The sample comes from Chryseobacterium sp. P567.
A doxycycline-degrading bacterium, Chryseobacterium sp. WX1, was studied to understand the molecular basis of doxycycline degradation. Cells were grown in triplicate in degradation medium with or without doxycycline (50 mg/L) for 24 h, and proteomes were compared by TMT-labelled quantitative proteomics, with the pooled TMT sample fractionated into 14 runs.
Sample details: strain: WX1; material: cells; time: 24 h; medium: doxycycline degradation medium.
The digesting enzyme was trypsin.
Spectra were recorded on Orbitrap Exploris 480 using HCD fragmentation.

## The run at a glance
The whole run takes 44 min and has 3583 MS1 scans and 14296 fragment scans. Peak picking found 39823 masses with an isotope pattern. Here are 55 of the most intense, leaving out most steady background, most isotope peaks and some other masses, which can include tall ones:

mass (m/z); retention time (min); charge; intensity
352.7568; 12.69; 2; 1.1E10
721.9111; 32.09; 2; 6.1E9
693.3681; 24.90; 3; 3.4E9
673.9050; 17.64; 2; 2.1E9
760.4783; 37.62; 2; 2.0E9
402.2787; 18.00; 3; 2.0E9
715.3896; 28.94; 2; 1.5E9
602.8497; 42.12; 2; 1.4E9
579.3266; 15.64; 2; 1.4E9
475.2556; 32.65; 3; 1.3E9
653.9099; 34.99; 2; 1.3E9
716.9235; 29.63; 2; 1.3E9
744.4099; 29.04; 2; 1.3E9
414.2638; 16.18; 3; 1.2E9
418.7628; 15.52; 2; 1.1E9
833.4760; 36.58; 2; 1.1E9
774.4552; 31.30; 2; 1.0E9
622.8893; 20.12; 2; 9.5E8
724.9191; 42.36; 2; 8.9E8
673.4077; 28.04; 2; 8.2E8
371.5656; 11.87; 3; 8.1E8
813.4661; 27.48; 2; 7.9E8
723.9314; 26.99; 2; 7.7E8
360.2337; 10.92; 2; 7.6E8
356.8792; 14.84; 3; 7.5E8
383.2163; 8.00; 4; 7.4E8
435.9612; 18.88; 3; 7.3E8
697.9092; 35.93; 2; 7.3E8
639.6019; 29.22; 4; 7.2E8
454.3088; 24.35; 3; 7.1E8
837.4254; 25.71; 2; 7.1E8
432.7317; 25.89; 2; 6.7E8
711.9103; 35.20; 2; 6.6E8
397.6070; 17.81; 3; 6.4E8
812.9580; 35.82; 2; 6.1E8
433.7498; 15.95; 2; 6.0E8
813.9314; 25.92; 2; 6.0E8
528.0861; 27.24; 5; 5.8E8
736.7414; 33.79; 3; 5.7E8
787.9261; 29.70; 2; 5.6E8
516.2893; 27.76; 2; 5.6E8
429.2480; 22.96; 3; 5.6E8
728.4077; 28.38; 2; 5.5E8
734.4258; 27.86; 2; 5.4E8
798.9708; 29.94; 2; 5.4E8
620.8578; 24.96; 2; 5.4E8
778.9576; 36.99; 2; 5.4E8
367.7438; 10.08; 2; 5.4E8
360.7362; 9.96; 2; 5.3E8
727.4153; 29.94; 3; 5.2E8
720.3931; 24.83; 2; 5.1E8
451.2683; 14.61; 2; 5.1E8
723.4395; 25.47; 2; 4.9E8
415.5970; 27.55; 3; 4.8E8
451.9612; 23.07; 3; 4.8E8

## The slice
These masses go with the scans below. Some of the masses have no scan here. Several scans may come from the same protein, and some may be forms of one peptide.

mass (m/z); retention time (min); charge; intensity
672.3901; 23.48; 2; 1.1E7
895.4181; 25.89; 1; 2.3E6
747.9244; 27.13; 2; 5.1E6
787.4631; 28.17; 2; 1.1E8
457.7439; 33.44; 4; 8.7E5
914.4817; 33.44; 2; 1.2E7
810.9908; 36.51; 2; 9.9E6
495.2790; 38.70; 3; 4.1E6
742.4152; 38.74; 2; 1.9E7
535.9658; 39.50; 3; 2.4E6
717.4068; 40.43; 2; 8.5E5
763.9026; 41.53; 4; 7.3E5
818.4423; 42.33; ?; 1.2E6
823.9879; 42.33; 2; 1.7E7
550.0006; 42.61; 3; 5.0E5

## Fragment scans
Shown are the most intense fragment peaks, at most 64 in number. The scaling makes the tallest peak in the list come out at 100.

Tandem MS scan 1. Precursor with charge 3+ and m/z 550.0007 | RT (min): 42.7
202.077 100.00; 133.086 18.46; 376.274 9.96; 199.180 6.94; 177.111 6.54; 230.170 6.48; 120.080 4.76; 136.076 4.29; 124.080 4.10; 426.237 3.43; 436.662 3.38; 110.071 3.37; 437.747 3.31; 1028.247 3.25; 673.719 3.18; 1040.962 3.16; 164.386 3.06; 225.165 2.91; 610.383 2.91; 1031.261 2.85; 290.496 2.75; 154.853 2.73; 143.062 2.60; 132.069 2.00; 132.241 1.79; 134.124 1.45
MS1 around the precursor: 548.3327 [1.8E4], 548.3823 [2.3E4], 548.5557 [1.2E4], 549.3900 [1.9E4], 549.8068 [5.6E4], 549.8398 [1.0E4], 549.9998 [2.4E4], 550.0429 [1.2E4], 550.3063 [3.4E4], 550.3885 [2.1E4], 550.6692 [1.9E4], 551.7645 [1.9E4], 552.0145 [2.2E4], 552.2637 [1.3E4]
Top hit: no confident match

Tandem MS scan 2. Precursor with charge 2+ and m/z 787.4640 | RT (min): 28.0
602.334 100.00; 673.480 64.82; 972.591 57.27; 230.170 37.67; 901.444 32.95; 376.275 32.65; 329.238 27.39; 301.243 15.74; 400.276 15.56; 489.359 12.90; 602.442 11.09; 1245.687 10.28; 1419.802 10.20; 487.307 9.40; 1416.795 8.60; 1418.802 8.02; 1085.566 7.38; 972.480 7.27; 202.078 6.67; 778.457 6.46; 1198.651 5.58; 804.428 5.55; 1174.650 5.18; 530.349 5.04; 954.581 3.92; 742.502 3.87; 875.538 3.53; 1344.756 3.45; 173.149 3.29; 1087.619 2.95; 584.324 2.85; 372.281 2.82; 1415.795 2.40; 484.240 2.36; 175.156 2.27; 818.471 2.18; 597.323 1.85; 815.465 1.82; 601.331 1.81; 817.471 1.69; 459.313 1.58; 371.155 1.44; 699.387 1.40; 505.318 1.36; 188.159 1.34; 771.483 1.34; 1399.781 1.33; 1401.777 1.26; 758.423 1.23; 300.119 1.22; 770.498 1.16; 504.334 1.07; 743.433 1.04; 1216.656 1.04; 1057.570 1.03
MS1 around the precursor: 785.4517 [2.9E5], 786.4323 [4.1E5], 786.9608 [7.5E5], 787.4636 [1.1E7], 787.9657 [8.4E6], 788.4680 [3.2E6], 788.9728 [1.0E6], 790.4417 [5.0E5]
Top hit: [TMT6plex]-VASDPSN[Deamidated]ALIK[TMT6plex] - 99%
Interpreted peaks: 230.170 (intact tag) | 300.119 (int SDP) | 301.243 (a1) | 329.238 (b1) | 371.155 (int ASDP) | 372.281 (a2) | 376.275 (y1) | 400.276 (b2) | 459.313 (a3) | 484.240 (int PSN[Deamidated]AL) | 487.307 (b3) | 489.359 (y2) | 584.324 (b4-H2O) | 597.323 (int PSN[Deamidated]ALI) | 602.334 (b4) | 602.442 (y3) | 673.480 (y4) | 699.387 (b5) | 771.483 (y5-NH3) | 778.457 (precursor-H2O²⁺) | 875.538 (y6) | 901.444 (b7) | 954.581 (y7-H2O) | 972.480 (b8) | 972.591 (y7) | 1057.570 (a9) | 1085.566 (b9) | 1087.619 (y8) | 1174.650 (y9) | 1198.651 (b10) | 1245.687 (y10)

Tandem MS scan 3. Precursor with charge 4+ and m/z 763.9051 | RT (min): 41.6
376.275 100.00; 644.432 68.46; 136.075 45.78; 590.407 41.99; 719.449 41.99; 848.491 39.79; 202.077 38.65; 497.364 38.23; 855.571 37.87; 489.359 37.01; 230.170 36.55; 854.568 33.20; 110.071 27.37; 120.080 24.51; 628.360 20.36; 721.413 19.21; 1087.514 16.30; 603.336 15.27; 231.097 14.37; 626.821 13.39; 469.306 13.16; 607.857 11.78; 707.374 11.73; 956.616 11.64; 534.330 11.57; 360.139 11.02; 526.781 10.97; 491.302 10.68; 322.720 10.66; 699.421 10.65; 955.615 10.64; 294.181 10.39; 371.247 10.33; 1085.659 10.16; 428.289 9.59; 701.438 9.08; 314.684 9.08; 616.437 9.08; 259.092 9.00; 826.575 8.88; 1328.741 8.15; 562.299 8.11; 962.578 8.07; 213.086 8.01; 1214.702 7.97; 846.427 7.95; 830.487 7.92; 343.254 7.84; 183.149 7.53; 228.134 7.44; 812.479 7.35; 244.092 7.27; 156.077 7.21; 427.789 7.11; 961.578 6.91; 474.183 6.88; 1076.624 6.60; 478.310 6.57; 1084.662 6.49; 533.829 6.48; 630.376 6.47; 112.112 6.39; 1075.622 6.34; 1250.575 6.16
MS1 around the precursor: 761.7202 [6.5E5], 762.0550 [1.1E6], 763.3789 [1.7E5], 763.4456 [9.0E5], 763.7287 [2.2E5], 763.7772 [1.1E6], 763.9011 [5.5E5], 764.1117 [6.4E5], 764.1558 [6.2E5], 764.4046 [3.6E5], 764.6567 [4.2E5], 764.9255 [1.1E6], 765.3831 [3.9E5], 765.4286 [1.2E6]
Top hit: [TMT6plex]-IPTASHTDAEINETLAAFEAIHDK[TMT6plex] - 90%
Interpreted peaks: 110.071 (imm H) | 120.080 (imm F) | 230.170 (intact tag) | 314.684 (y3²⁺) | 343.254 (b1) | 376.275 (y1) | 491.302 (y2) | 526.781 (b8²⁺) | 562.299 (b9²⁺) | 626.821 (b10²⁺) | 628.360 (y3) | 699.421 (b5) | 812.479 (y5) | 846.427 (b14-H2O²⁺)

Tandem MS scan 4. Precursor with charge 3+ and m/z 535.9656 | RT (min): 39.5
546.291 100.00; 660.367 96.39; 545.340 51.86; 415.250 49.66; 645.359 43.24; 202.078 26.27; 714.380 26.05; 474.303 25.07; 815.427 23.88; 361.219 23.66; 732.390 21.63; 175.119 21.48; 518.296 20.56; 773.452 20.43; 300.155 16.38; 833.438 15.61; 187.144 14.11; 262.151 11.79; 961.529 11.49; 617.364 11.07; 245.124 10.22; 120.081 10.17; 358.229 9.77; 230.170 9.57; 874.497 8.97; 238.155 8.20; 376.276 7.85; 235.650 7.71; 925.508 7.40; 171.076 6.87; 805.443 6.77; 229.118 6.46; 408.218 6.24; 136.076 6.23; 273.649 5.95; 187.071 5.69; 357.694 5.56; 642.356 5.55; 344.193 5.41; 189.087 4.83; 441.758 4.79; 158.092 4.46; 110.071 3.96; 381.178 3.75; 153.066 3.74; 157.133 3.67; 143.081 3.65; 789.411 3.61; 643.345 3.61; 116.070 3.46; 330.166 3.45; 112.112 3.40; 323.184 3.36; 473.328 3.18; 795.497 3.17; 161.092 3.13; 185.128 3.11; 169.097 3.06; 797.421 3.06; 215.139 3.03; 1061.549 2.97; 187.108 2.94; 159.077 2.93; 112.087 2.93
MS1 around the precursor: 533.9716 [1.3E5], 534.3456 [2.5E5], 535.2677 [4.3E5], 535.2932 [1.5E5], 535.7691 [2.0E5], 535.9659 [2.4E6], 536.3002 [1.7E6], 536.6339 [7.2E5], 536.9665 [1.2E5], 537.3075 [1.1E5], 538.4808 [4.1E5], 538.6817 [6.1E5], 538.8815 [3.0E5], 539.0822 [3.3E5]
Top hit: [TMT6plex]-QGMVSTIDALVSR - 99%
Interpreted peaks: 112.087 (imm R-NH3) | 157.133 (int AL-CO) | 158.092 (y1-NH3) | 159.077 (int DA-CO) | 161.092 (int ST-CO) | 169.097 (int VS-H2O) | 171.076 (int ST-H2O) | 175.119 (y1) | 185.128 (int AL) | 187.071 (int DA) | 187.108 (int VS) | 187.144 (int TI-CO) | 189.087 (int ST) | 215.139 (int TI) | 229.118 (int ID) | 230.170 (intact tag) | 245.124 (y2-NH3) | 262.151 (y2) | 300.155 (int IDA) | 330.166 (int TID) | 344.193 (y3-NH3) | 358.229 (b1) | 361.219 (y3) | 415.250 (b2) | 474.303 (y4) | 518.296 (a3) | 545.340 (y5) | 546.291 (b3) | 617.364 (a4) | 642.356 (y6-H2O) | 643.345 (y6-NH3) | 645.359 (b4) | 660.367 (y6) | 714.380 (b5-H2O) | 732.390 (b5) | 773.452 (y7) | 805.443 (a6) | 815.427 (b6-H2O) | 833.438 (b6) | 874.497 (y8) | 961.529 (y9) | 1061.549 (b8)

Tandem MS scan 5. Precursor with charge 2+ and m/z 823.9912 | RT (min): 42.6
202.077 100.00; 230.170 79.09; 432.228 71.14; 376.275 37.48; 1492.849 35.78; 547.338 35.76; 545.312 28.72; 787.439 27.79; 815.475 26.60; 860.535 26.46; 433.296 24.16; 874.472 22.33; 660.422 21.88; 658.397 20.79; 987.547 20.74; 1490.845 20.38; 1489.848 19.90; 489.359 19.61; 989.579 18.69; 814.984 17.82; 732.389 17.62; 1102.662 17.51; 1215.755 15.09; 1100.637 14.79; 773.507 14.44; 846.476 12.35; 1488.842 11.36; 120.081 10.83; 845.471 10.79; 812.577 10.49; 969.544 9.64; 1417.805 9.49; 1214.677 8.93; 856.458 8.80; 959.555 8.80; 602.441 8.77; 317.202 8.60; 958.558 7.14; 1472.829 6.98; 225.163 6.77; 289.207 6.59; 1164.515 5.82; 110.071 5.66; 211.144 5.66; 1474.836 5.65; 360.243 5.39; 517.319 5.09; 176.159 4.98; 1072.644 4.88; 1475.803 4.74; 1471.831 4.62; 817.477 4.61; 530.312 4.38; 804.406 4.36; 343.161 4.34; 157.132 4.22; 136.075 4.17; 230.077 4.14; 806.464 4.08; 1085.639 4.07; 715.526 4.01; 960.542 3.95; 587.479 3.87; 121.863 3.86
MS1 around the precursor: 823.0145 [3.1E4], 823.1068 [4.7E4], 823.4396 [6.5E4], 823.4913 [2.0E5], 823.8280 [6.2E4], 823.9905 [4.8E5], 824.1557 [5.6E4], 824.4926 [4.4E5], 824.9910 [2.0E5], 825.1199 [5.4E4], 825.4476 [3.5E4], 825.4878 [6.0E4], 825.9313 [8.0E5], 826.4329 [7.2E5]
Top hit: [TMT6plex]-SDILESLLNGK[TMT6plex] - 99%
Interpreted peaks: 230.170 (intact tag) | 289.207 (a1) | 317.202 (b1) | 376.275 (y1) | 432.228 (b2) | 433.296 (y2) | 517.319 (a3) | 530.312 (y3-NH3) | 545.312 (b3) | 547.338 (y3) | 658.397 (b4) | 660.422 (y4) | 773.507 (y5) | 787.439 (b5) | 814.984 (precursor-H2O²⁺) | 815.475 (precursor-NH3²⁺) | 846.476 (a6) | 856.458 (b6-H2O) | 860.535 (y6) | 874.472 (b6) | 959.555 (a7) | 969.544 (b7-H2O) | 987.547 (b7) | 989.579 (y7) | 1072.644 (a8) | 1085.639 (y8-NH3) | 1100.637 (b8) | 1102.662 (y8) | 1214.677 (b9) | 1215.755 (y9)

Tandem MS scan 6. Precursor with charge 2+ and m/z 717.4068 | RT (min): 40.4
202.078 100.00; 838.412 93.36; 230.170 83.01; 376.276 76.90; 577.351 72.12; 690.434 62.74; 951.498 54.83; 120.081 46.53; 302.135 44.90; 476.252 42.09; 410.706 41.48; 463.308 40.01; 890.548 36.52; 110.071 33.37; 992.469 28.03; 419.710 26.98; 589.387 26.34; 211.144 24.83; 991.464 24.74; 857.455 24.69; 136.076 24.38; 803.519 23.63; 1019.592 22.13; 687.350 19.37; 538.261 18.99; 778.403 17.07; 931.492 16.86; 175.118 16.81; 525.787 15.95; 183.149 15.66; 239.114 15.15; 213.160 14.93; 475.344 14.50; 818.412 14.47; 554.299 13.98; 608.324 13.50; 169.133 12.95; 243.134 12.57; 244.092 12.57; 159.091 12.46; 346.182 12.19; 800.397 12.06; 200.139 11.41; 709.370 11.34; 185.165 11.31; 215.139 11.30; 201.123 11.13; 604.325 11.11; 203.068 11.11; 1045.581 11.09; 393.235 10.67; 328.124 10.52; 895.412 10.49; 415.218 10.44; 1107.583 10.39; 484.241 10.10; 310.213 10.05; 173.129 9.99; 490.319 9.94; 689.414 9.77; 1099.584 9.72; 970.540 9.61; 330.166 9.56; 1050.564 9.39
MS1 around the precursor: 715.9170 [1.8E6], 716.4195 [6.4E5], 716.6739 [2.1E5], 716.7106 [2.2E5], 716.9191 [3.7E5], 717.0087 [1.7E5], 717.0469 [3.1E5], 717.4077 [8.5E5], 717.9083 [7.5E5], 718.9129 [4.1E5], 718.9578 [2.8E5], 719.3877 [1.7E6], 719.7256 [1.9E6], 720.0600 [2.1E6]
Top hit: SDVLESLLNSK[TMT6plex] - 99%
Interpreted peaks: 203.068 (b2) | 230.170 (intact tag) | 302.135 (b3) | 330.166 (int LES) | 376.276 (y1) | 415.218 (b4) | 463.308 (y2) | 577.351 (y3) | 690.434 (y4) | 803.519 (y5) | 857.455 (b8) | 890.548 (y6) | 1019.592 (y7)

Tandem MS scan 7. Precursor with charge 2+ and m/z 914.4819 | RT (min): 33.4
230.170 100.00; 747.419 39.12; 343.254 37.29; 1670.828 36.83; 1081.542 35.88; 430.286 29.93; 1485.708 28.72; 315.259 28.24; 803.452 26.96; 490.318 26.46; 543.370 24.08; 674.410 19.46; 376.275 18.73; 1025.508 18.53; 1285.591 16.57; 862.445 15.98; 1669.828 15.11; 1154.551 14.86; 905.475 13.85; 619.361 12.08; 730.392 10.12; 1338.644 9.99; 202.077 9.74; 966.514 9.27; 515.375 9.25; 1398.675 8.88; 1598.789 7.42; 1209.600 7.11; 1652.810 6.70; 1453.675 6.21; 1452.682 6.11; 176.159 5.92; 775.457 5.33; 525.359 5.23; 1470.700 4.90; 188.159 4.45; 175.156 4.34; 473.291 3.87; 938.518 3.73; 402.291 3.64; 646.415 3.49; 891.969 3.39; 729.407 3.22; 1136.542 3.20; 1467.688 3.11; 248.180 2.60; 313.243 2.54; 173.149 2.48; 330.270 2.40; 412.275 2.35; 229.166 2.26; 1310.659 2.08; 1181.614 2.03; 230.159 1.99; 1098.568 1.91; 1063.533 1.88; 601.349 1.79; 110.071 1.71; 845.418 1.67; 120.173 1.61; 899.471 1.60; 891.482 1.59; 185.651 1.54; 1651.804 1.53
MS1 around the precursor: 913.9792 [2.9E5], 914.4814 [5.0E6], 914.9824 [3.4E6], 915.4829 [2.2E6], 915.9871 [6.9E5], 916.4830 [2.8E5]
Top hit: [TMT6plex]-ISLMEYDQENK[TMT6plex] - 99%
Interpreted peaks: 230.170 (intact tag) | 315.259 (a1) | 343.254 (b1) | 376.275 (y1) | 402.291 (a2) | 412.275 (b2-H2O) | 430.286 (b2) | 473.291 (y2-NH3) | 490.318 (y2) | 515.375 (a3) | 525.359 (b3-H2O) | 543.370 (b3) | 601.349 (y3-H2O) | 619.361 (y3) | 646.415 (a4) | 674.410 (b4) | 729.407 (y4-H2O) | 730.392 (y4-NH3) | 747.419 (y4) | 775.457 (a5) | 803.452 (b5) | 845.418 (y5-NH3) | 862.445 (y5) | 905.475 (precursor-H2O²⁺) | 938.518 (a6) | 966.514 (b6) | 1025.508 (y6) | 1063.533 (b7-H2O) | 1081.542 (b7) | 1136.542 (y7-H2O) | 1154.551 (y7) | 1209.600 (b8) | 1285.591 (y8) | 1338.644 (b9) | 1398.675 (y9) | 1452.682 (b10) | 1453.675 (b10 isotope) | 1467.688 (y10-H2O) | 1485.708 (y10)

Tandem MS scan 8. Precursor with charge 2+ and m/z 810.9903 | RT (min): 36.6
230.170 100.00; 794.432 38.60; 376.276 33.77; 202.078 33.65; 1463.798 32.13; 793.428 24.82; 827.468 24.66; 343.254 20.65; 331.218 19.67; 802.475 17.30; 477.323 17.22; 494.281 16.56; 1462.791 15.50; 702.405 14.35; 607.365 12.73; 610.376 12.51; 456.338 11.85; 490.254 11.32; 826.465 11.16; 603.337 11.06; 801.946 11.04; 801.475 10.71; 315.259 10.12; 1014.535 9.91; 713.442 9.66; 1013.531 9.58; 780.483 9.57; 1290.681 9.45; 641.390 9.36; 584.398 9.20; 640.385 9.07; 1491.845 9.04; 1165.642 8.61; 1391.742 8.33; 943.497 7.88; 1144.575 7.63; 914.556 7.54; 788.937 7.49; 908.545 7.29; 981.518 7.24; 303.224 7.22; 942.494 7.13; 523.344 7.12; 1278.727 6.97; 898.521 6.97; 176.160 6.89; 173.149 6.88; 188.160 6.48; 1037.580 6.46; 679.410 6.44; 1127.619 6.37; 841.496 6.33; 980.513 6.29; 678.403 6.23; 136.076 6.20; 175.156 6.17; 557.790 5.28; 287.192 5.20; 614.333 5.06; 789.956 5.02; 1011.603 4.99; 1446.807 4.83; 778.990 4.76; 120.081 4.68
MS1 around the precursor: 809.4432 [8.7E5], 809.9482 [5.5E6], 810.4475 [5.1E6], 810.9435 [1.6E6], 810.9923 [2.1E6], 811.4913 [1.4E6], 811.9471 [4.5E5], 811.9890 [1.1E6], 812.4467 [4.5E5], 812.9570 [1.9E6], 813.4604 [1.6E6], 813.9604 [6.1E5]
Top hit: [TMT6plex]-LLQEQGLSFK[TMT6plex] - 99%
Interpreted peaks: 120.081 (imm F) | 230.170 (intact tag) | 315.259 (a1) | 343.254 (b1) | 376.276 (y1) | 456.338 (b2) | 523.344 (y2) | 584.398 (b3) | 610.376 (y3) | 713.442 (b4) | 780.483 (y5) | 802.475 (precursor-NH3²⁺) | 841.496 (b5) | 898.521 (b6) | 908.545 (y6) | 1011.603 (b7) | 1037.580 (y7) | 1165.642 (y8) | 1278.727 (y9)

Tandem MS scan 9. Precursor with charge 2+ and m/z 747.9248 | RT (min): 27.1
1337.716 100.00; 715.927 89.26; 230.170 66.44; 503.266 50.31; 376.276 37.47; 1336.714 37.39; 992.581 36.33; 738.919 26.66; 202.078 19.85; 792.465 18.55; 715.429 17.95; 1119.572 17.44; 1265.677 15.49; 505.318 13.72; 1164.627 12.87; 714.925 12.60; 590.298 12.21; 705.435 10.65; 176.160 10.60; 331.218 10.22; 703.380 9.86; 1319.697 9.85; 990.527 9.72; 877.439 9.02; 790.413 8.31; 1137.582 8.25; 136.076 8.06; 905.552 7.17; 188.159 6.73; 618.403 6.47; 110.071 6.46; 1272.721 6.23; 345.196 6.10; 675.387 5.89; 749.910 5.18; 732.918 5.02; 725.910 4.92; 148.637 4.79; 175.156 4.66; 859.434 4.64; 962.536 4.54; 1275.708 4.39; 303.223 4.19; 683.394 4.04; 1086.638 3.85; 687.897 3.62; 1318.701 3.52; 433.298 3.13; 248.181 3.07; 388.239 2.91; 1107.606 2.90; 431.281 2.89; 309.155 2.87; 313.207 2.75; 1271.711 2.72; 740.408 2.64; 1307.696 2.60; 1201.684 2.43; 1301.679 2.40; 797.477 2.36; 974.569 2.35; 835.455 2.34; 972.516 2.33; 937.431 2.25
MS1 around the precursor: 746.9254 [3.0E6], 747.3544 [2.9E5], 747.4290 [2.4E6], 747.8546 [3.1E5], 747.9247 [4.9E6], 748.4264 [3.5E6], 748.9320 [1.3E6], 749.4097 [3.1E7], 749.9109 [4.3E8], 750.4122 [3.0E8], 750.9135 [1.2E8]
Top hit: [TMT6plex]-TGDSLSSLEK[TMT6plex] - 99%
Interpreted peaks: 230.170 (intact tag) | 303.223 (a1) | 331.218 (b1) | 376.276 (y1) | 388.239 (b2) | 503.266 (b3) | 505.318 (y2) | 590.298 (b4) | 618.403 (y3) | 675.387 (a5) | 703.380 (b5) | 705.435 (y4) | 738.919 (precursor-H2O²⁺) | 790.413 (b6) | 792.465 (y5) | 859.434 (b7-H2O) | 877.439 (b7) | 905.552 (y6) | 962.536 (a8) | 972.516 (b8-H2O) | 974.569 (y7-H2O) | 990.527 (b8) | 992.581 (y7) | 1107.606 (y8) | 1119.572 (b9) | 1164.627 (y9)

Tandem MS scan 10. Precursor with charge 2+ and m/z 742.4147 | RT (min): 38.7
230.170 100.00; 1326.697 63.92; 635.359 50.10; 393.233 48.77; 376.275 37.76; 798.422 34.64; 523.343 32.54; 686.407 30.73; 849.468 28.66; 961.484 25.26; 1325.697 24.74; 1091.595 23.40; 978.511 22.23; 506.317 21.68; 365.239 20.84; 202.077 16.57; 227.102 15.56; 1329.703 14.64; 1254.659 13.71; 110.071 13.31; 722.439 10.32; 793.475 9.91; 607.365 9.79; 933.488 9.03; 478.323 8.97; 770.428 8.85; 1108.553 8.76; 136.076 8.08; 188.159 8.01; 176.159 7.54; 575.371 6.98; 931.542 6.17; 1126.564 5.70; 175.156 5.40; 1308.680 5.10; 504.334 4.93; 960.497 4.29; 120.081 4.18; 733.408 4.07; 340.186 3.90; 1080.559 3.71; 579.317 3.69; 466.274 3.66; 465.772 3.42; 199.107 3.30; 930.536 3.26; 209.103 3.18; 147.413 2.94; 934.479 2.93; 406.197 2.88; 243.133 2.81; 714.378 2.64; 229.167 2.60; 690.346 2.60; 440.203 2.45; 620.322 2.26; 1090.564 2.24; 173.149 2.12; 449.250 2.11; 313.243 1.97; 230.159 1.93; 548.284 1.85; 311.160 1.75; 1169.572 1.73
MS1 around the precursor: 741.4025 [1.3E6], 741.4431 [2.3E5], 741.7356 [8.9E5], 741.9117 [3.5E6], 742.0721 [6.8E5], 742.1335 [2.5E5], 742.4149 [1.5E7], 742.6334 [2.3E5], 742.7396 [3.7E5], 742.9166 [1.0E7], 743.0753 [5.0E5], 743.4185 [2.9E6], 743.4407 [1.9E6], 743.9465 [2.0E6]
Top hit: [TMT6plex]-YLEYYFK[TMT6plex] - 95%
Interpreted peaks: 120.081 (imm F) | 136.076 (imm Y) | 230.170 (intact tag) | 243.133 (int LE) | 365.239 (a1) | 376.275 (y1) | 393.233 (b1) | 406.197 (int LEY) | 478.323 (a2) | 506.317 (b2) | 523.343 (y2) | 607.365 (a3) | 635.359 (b3) | 686.407 (y3) | 733.408 (precursor-H2O²⁺) | 770.428 (a4) | 798.422 (b4) | 849.468 (y4) | 933.488 (a5) | 960.497 (y5-H2O) | 961.484 (b5) | 978.511 (y5) | 1080.559 (a6) | 1091.595 (y6) | 1108.553 (b6)

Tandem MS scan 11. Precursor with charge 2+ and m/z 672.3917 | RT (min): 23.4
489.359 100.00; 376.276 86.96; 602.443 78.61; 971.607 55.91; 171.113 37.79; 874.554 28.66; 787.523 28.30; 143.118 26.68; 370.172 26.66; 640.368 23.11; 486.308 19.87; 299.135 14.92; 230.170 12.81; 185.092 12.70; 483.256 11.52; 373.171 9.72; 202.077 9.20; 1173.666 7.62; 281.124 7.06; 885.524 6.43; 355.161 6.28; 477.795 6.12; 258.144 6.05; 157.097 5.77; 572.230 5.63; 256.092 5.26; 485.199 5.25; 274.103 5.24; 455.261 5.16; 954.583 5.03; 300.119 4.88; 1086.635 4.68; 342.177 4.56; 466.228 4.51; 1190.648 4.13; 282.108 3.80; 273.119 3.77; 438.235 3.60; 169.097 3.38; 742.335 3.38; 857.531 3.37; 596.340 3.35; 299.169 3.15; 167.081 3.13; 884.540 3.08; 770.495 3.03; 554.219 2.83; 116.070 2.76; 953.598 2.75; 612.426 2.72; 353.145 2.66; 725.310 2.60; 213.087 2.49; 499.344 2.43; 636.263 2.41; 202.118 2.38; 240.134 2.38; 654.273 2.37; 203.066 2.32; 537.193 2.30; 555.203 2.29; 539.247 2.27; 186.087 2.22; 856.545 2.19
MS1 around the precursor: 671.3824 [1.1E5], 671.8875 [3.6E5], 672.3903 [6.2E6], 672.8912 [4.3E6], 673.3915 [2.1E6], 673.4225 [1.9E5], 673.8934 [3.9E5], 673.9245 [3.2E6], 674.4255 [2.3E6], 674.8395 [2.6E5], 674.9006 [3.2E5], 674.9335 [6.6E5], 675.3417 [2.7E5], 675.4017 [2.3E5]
Against scan 2, the neutral mass is about 230.14 Da lighter. Shared peaks include that scan's y1, y2 and y3. Shifted by that mass: scan 2's b8 to 742.335.
Top hit: VASDPSNALIK[TMT6plex] - 99%
Interpreted peaks: 143.118 (a2) | 157.097 (int PS-CO) | 167.081 (int PS-H2O) | 171.113 (b2) | 185.092 (int PS) | 186.087 (int NA) | 203.066 (int SD) | 213.087 (int DP) | 230.170 (intact tag) | 240.134 (b3-H2O) | 256.092 (int ASD-H2O) | 258.144 (b3) | 273.119 (int SNA) | 274.103 (int ASD) | 281.124 (int PSN-H2O) | 282.108 (int SDP-H2O) | 299.135 (int PSN) | 299.169 (int NAL) | 300.119 (int SDP) | 355.161 (b4-H2O) | 370.172 (int PSNA) | 373.171 (b4) | 376.276 (y1) | 477.795 (y7-NH3²⁺) | 483.256 (int PSNAL) | 486.308 (y7²⁺) | 489.359 (y2) | 539.247 (b6-H2O) | 596.340 (int PSNALI) | 602.443 (y3) | 654.273 (b7-NH3) | 725.310 (b8-NH3) | 742.335 (b8) | 770.495 (y5-NH3) | 787.523 (y5) | 856.545 (y6-H2O) | 857.531 (y6-NH3) | 874.554 (y6) | 953.598 (y7-H2O) | 954.583 (y7-NH3) | 971.607 (y7) | 1086.635 (y8) | 1173.666 (y9)

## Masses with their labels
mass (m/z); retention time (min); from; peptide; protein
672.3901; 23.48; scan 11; VASDPSNALIK[TMT6plex]; Type VI secretion system needle protein Hcp (A0A411DN77)
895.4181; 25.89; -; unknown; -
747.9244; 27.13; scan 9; [TMT6plex]-TGDSLSSLEK[TMT6plex]; fusA
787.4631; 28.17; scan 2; [TMT6plex]-VASDPSN[Deamidated]ALIK[TMT6plex]; Type VI secretion system needle protein Hcp (A0A411DN77)
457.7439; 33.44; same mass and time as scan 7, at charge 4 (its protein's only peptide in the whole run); [TMT6plex]-ISLMEYDQENK[TMT6plex]; NifU family protein (A0A411DK67) (rests on one peptide)
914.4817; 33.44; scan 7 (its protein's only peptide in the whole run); [TMT6plex]-ISLMEYDQENK[TMT6plex]; NifU family protein (A0A411DK67) (rests on one peptide)
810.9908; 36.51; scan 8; [TMT6plex]-LLQEQGLSFK[TMT6plex]; Pyridoxal phosphate-dependent aminotransferase family protein (A0A411DMY8)
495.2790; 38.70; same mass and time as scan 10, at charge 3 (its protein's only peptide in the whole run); [TMT6plex]-YLEYYFK[TMT6plex]; Acyl-CoA reductase (A0A411DTC6) (rests on one peptide)
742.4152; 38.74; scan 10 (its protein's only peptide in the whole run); [TMT6plex]-YLEYYFK[TMT6plex]; Acyl-CoA reductase (A0A411DTC6) (rests on one peptide)
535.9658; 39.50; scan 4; [TMT6plex]-QGMVSTIDALVSR; Pyridoxal phosphate-dependent aminotransferase family protein (A0A411DMY8)
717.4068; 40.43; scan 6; SDVLESLLNSK[TMT6plex]; a variant or close relative of Type VI secretion system needle protein Hcp (A0A411DN77)
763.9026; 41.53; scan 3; [TMT6plex]-IPTASHTDAEINETLAAFEAIHDK[TMT6plex]; Pyridoxal phosphate-dependent aminotransferase family protein (A0A411DMY8)
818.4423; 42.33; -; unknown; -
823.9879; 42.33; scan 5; [TMT6plex]-SDILESLLNGK[TMT6plex]; Type VI secretion system needle protein Hcp (A0A411DN77)
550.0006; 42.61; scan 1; unknown; -

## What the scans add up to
- Scans 2, 5, 6 and 11: 3 peptides of Type VI secretion system needle protein Hcp (EU348_11755, A0A411DN77, Chryseobacterium indologenes) or of its close relatives.
- Scans 3, 4 and 8: 3 peptides of Pyridoxal phosphate-dependent aminotransferase family protein (EU348_11290, A0A411DMY8, Chryseobacterium indologenes). These scans cover residues 116-128, 377-400 and 413-422 of its 424 residues.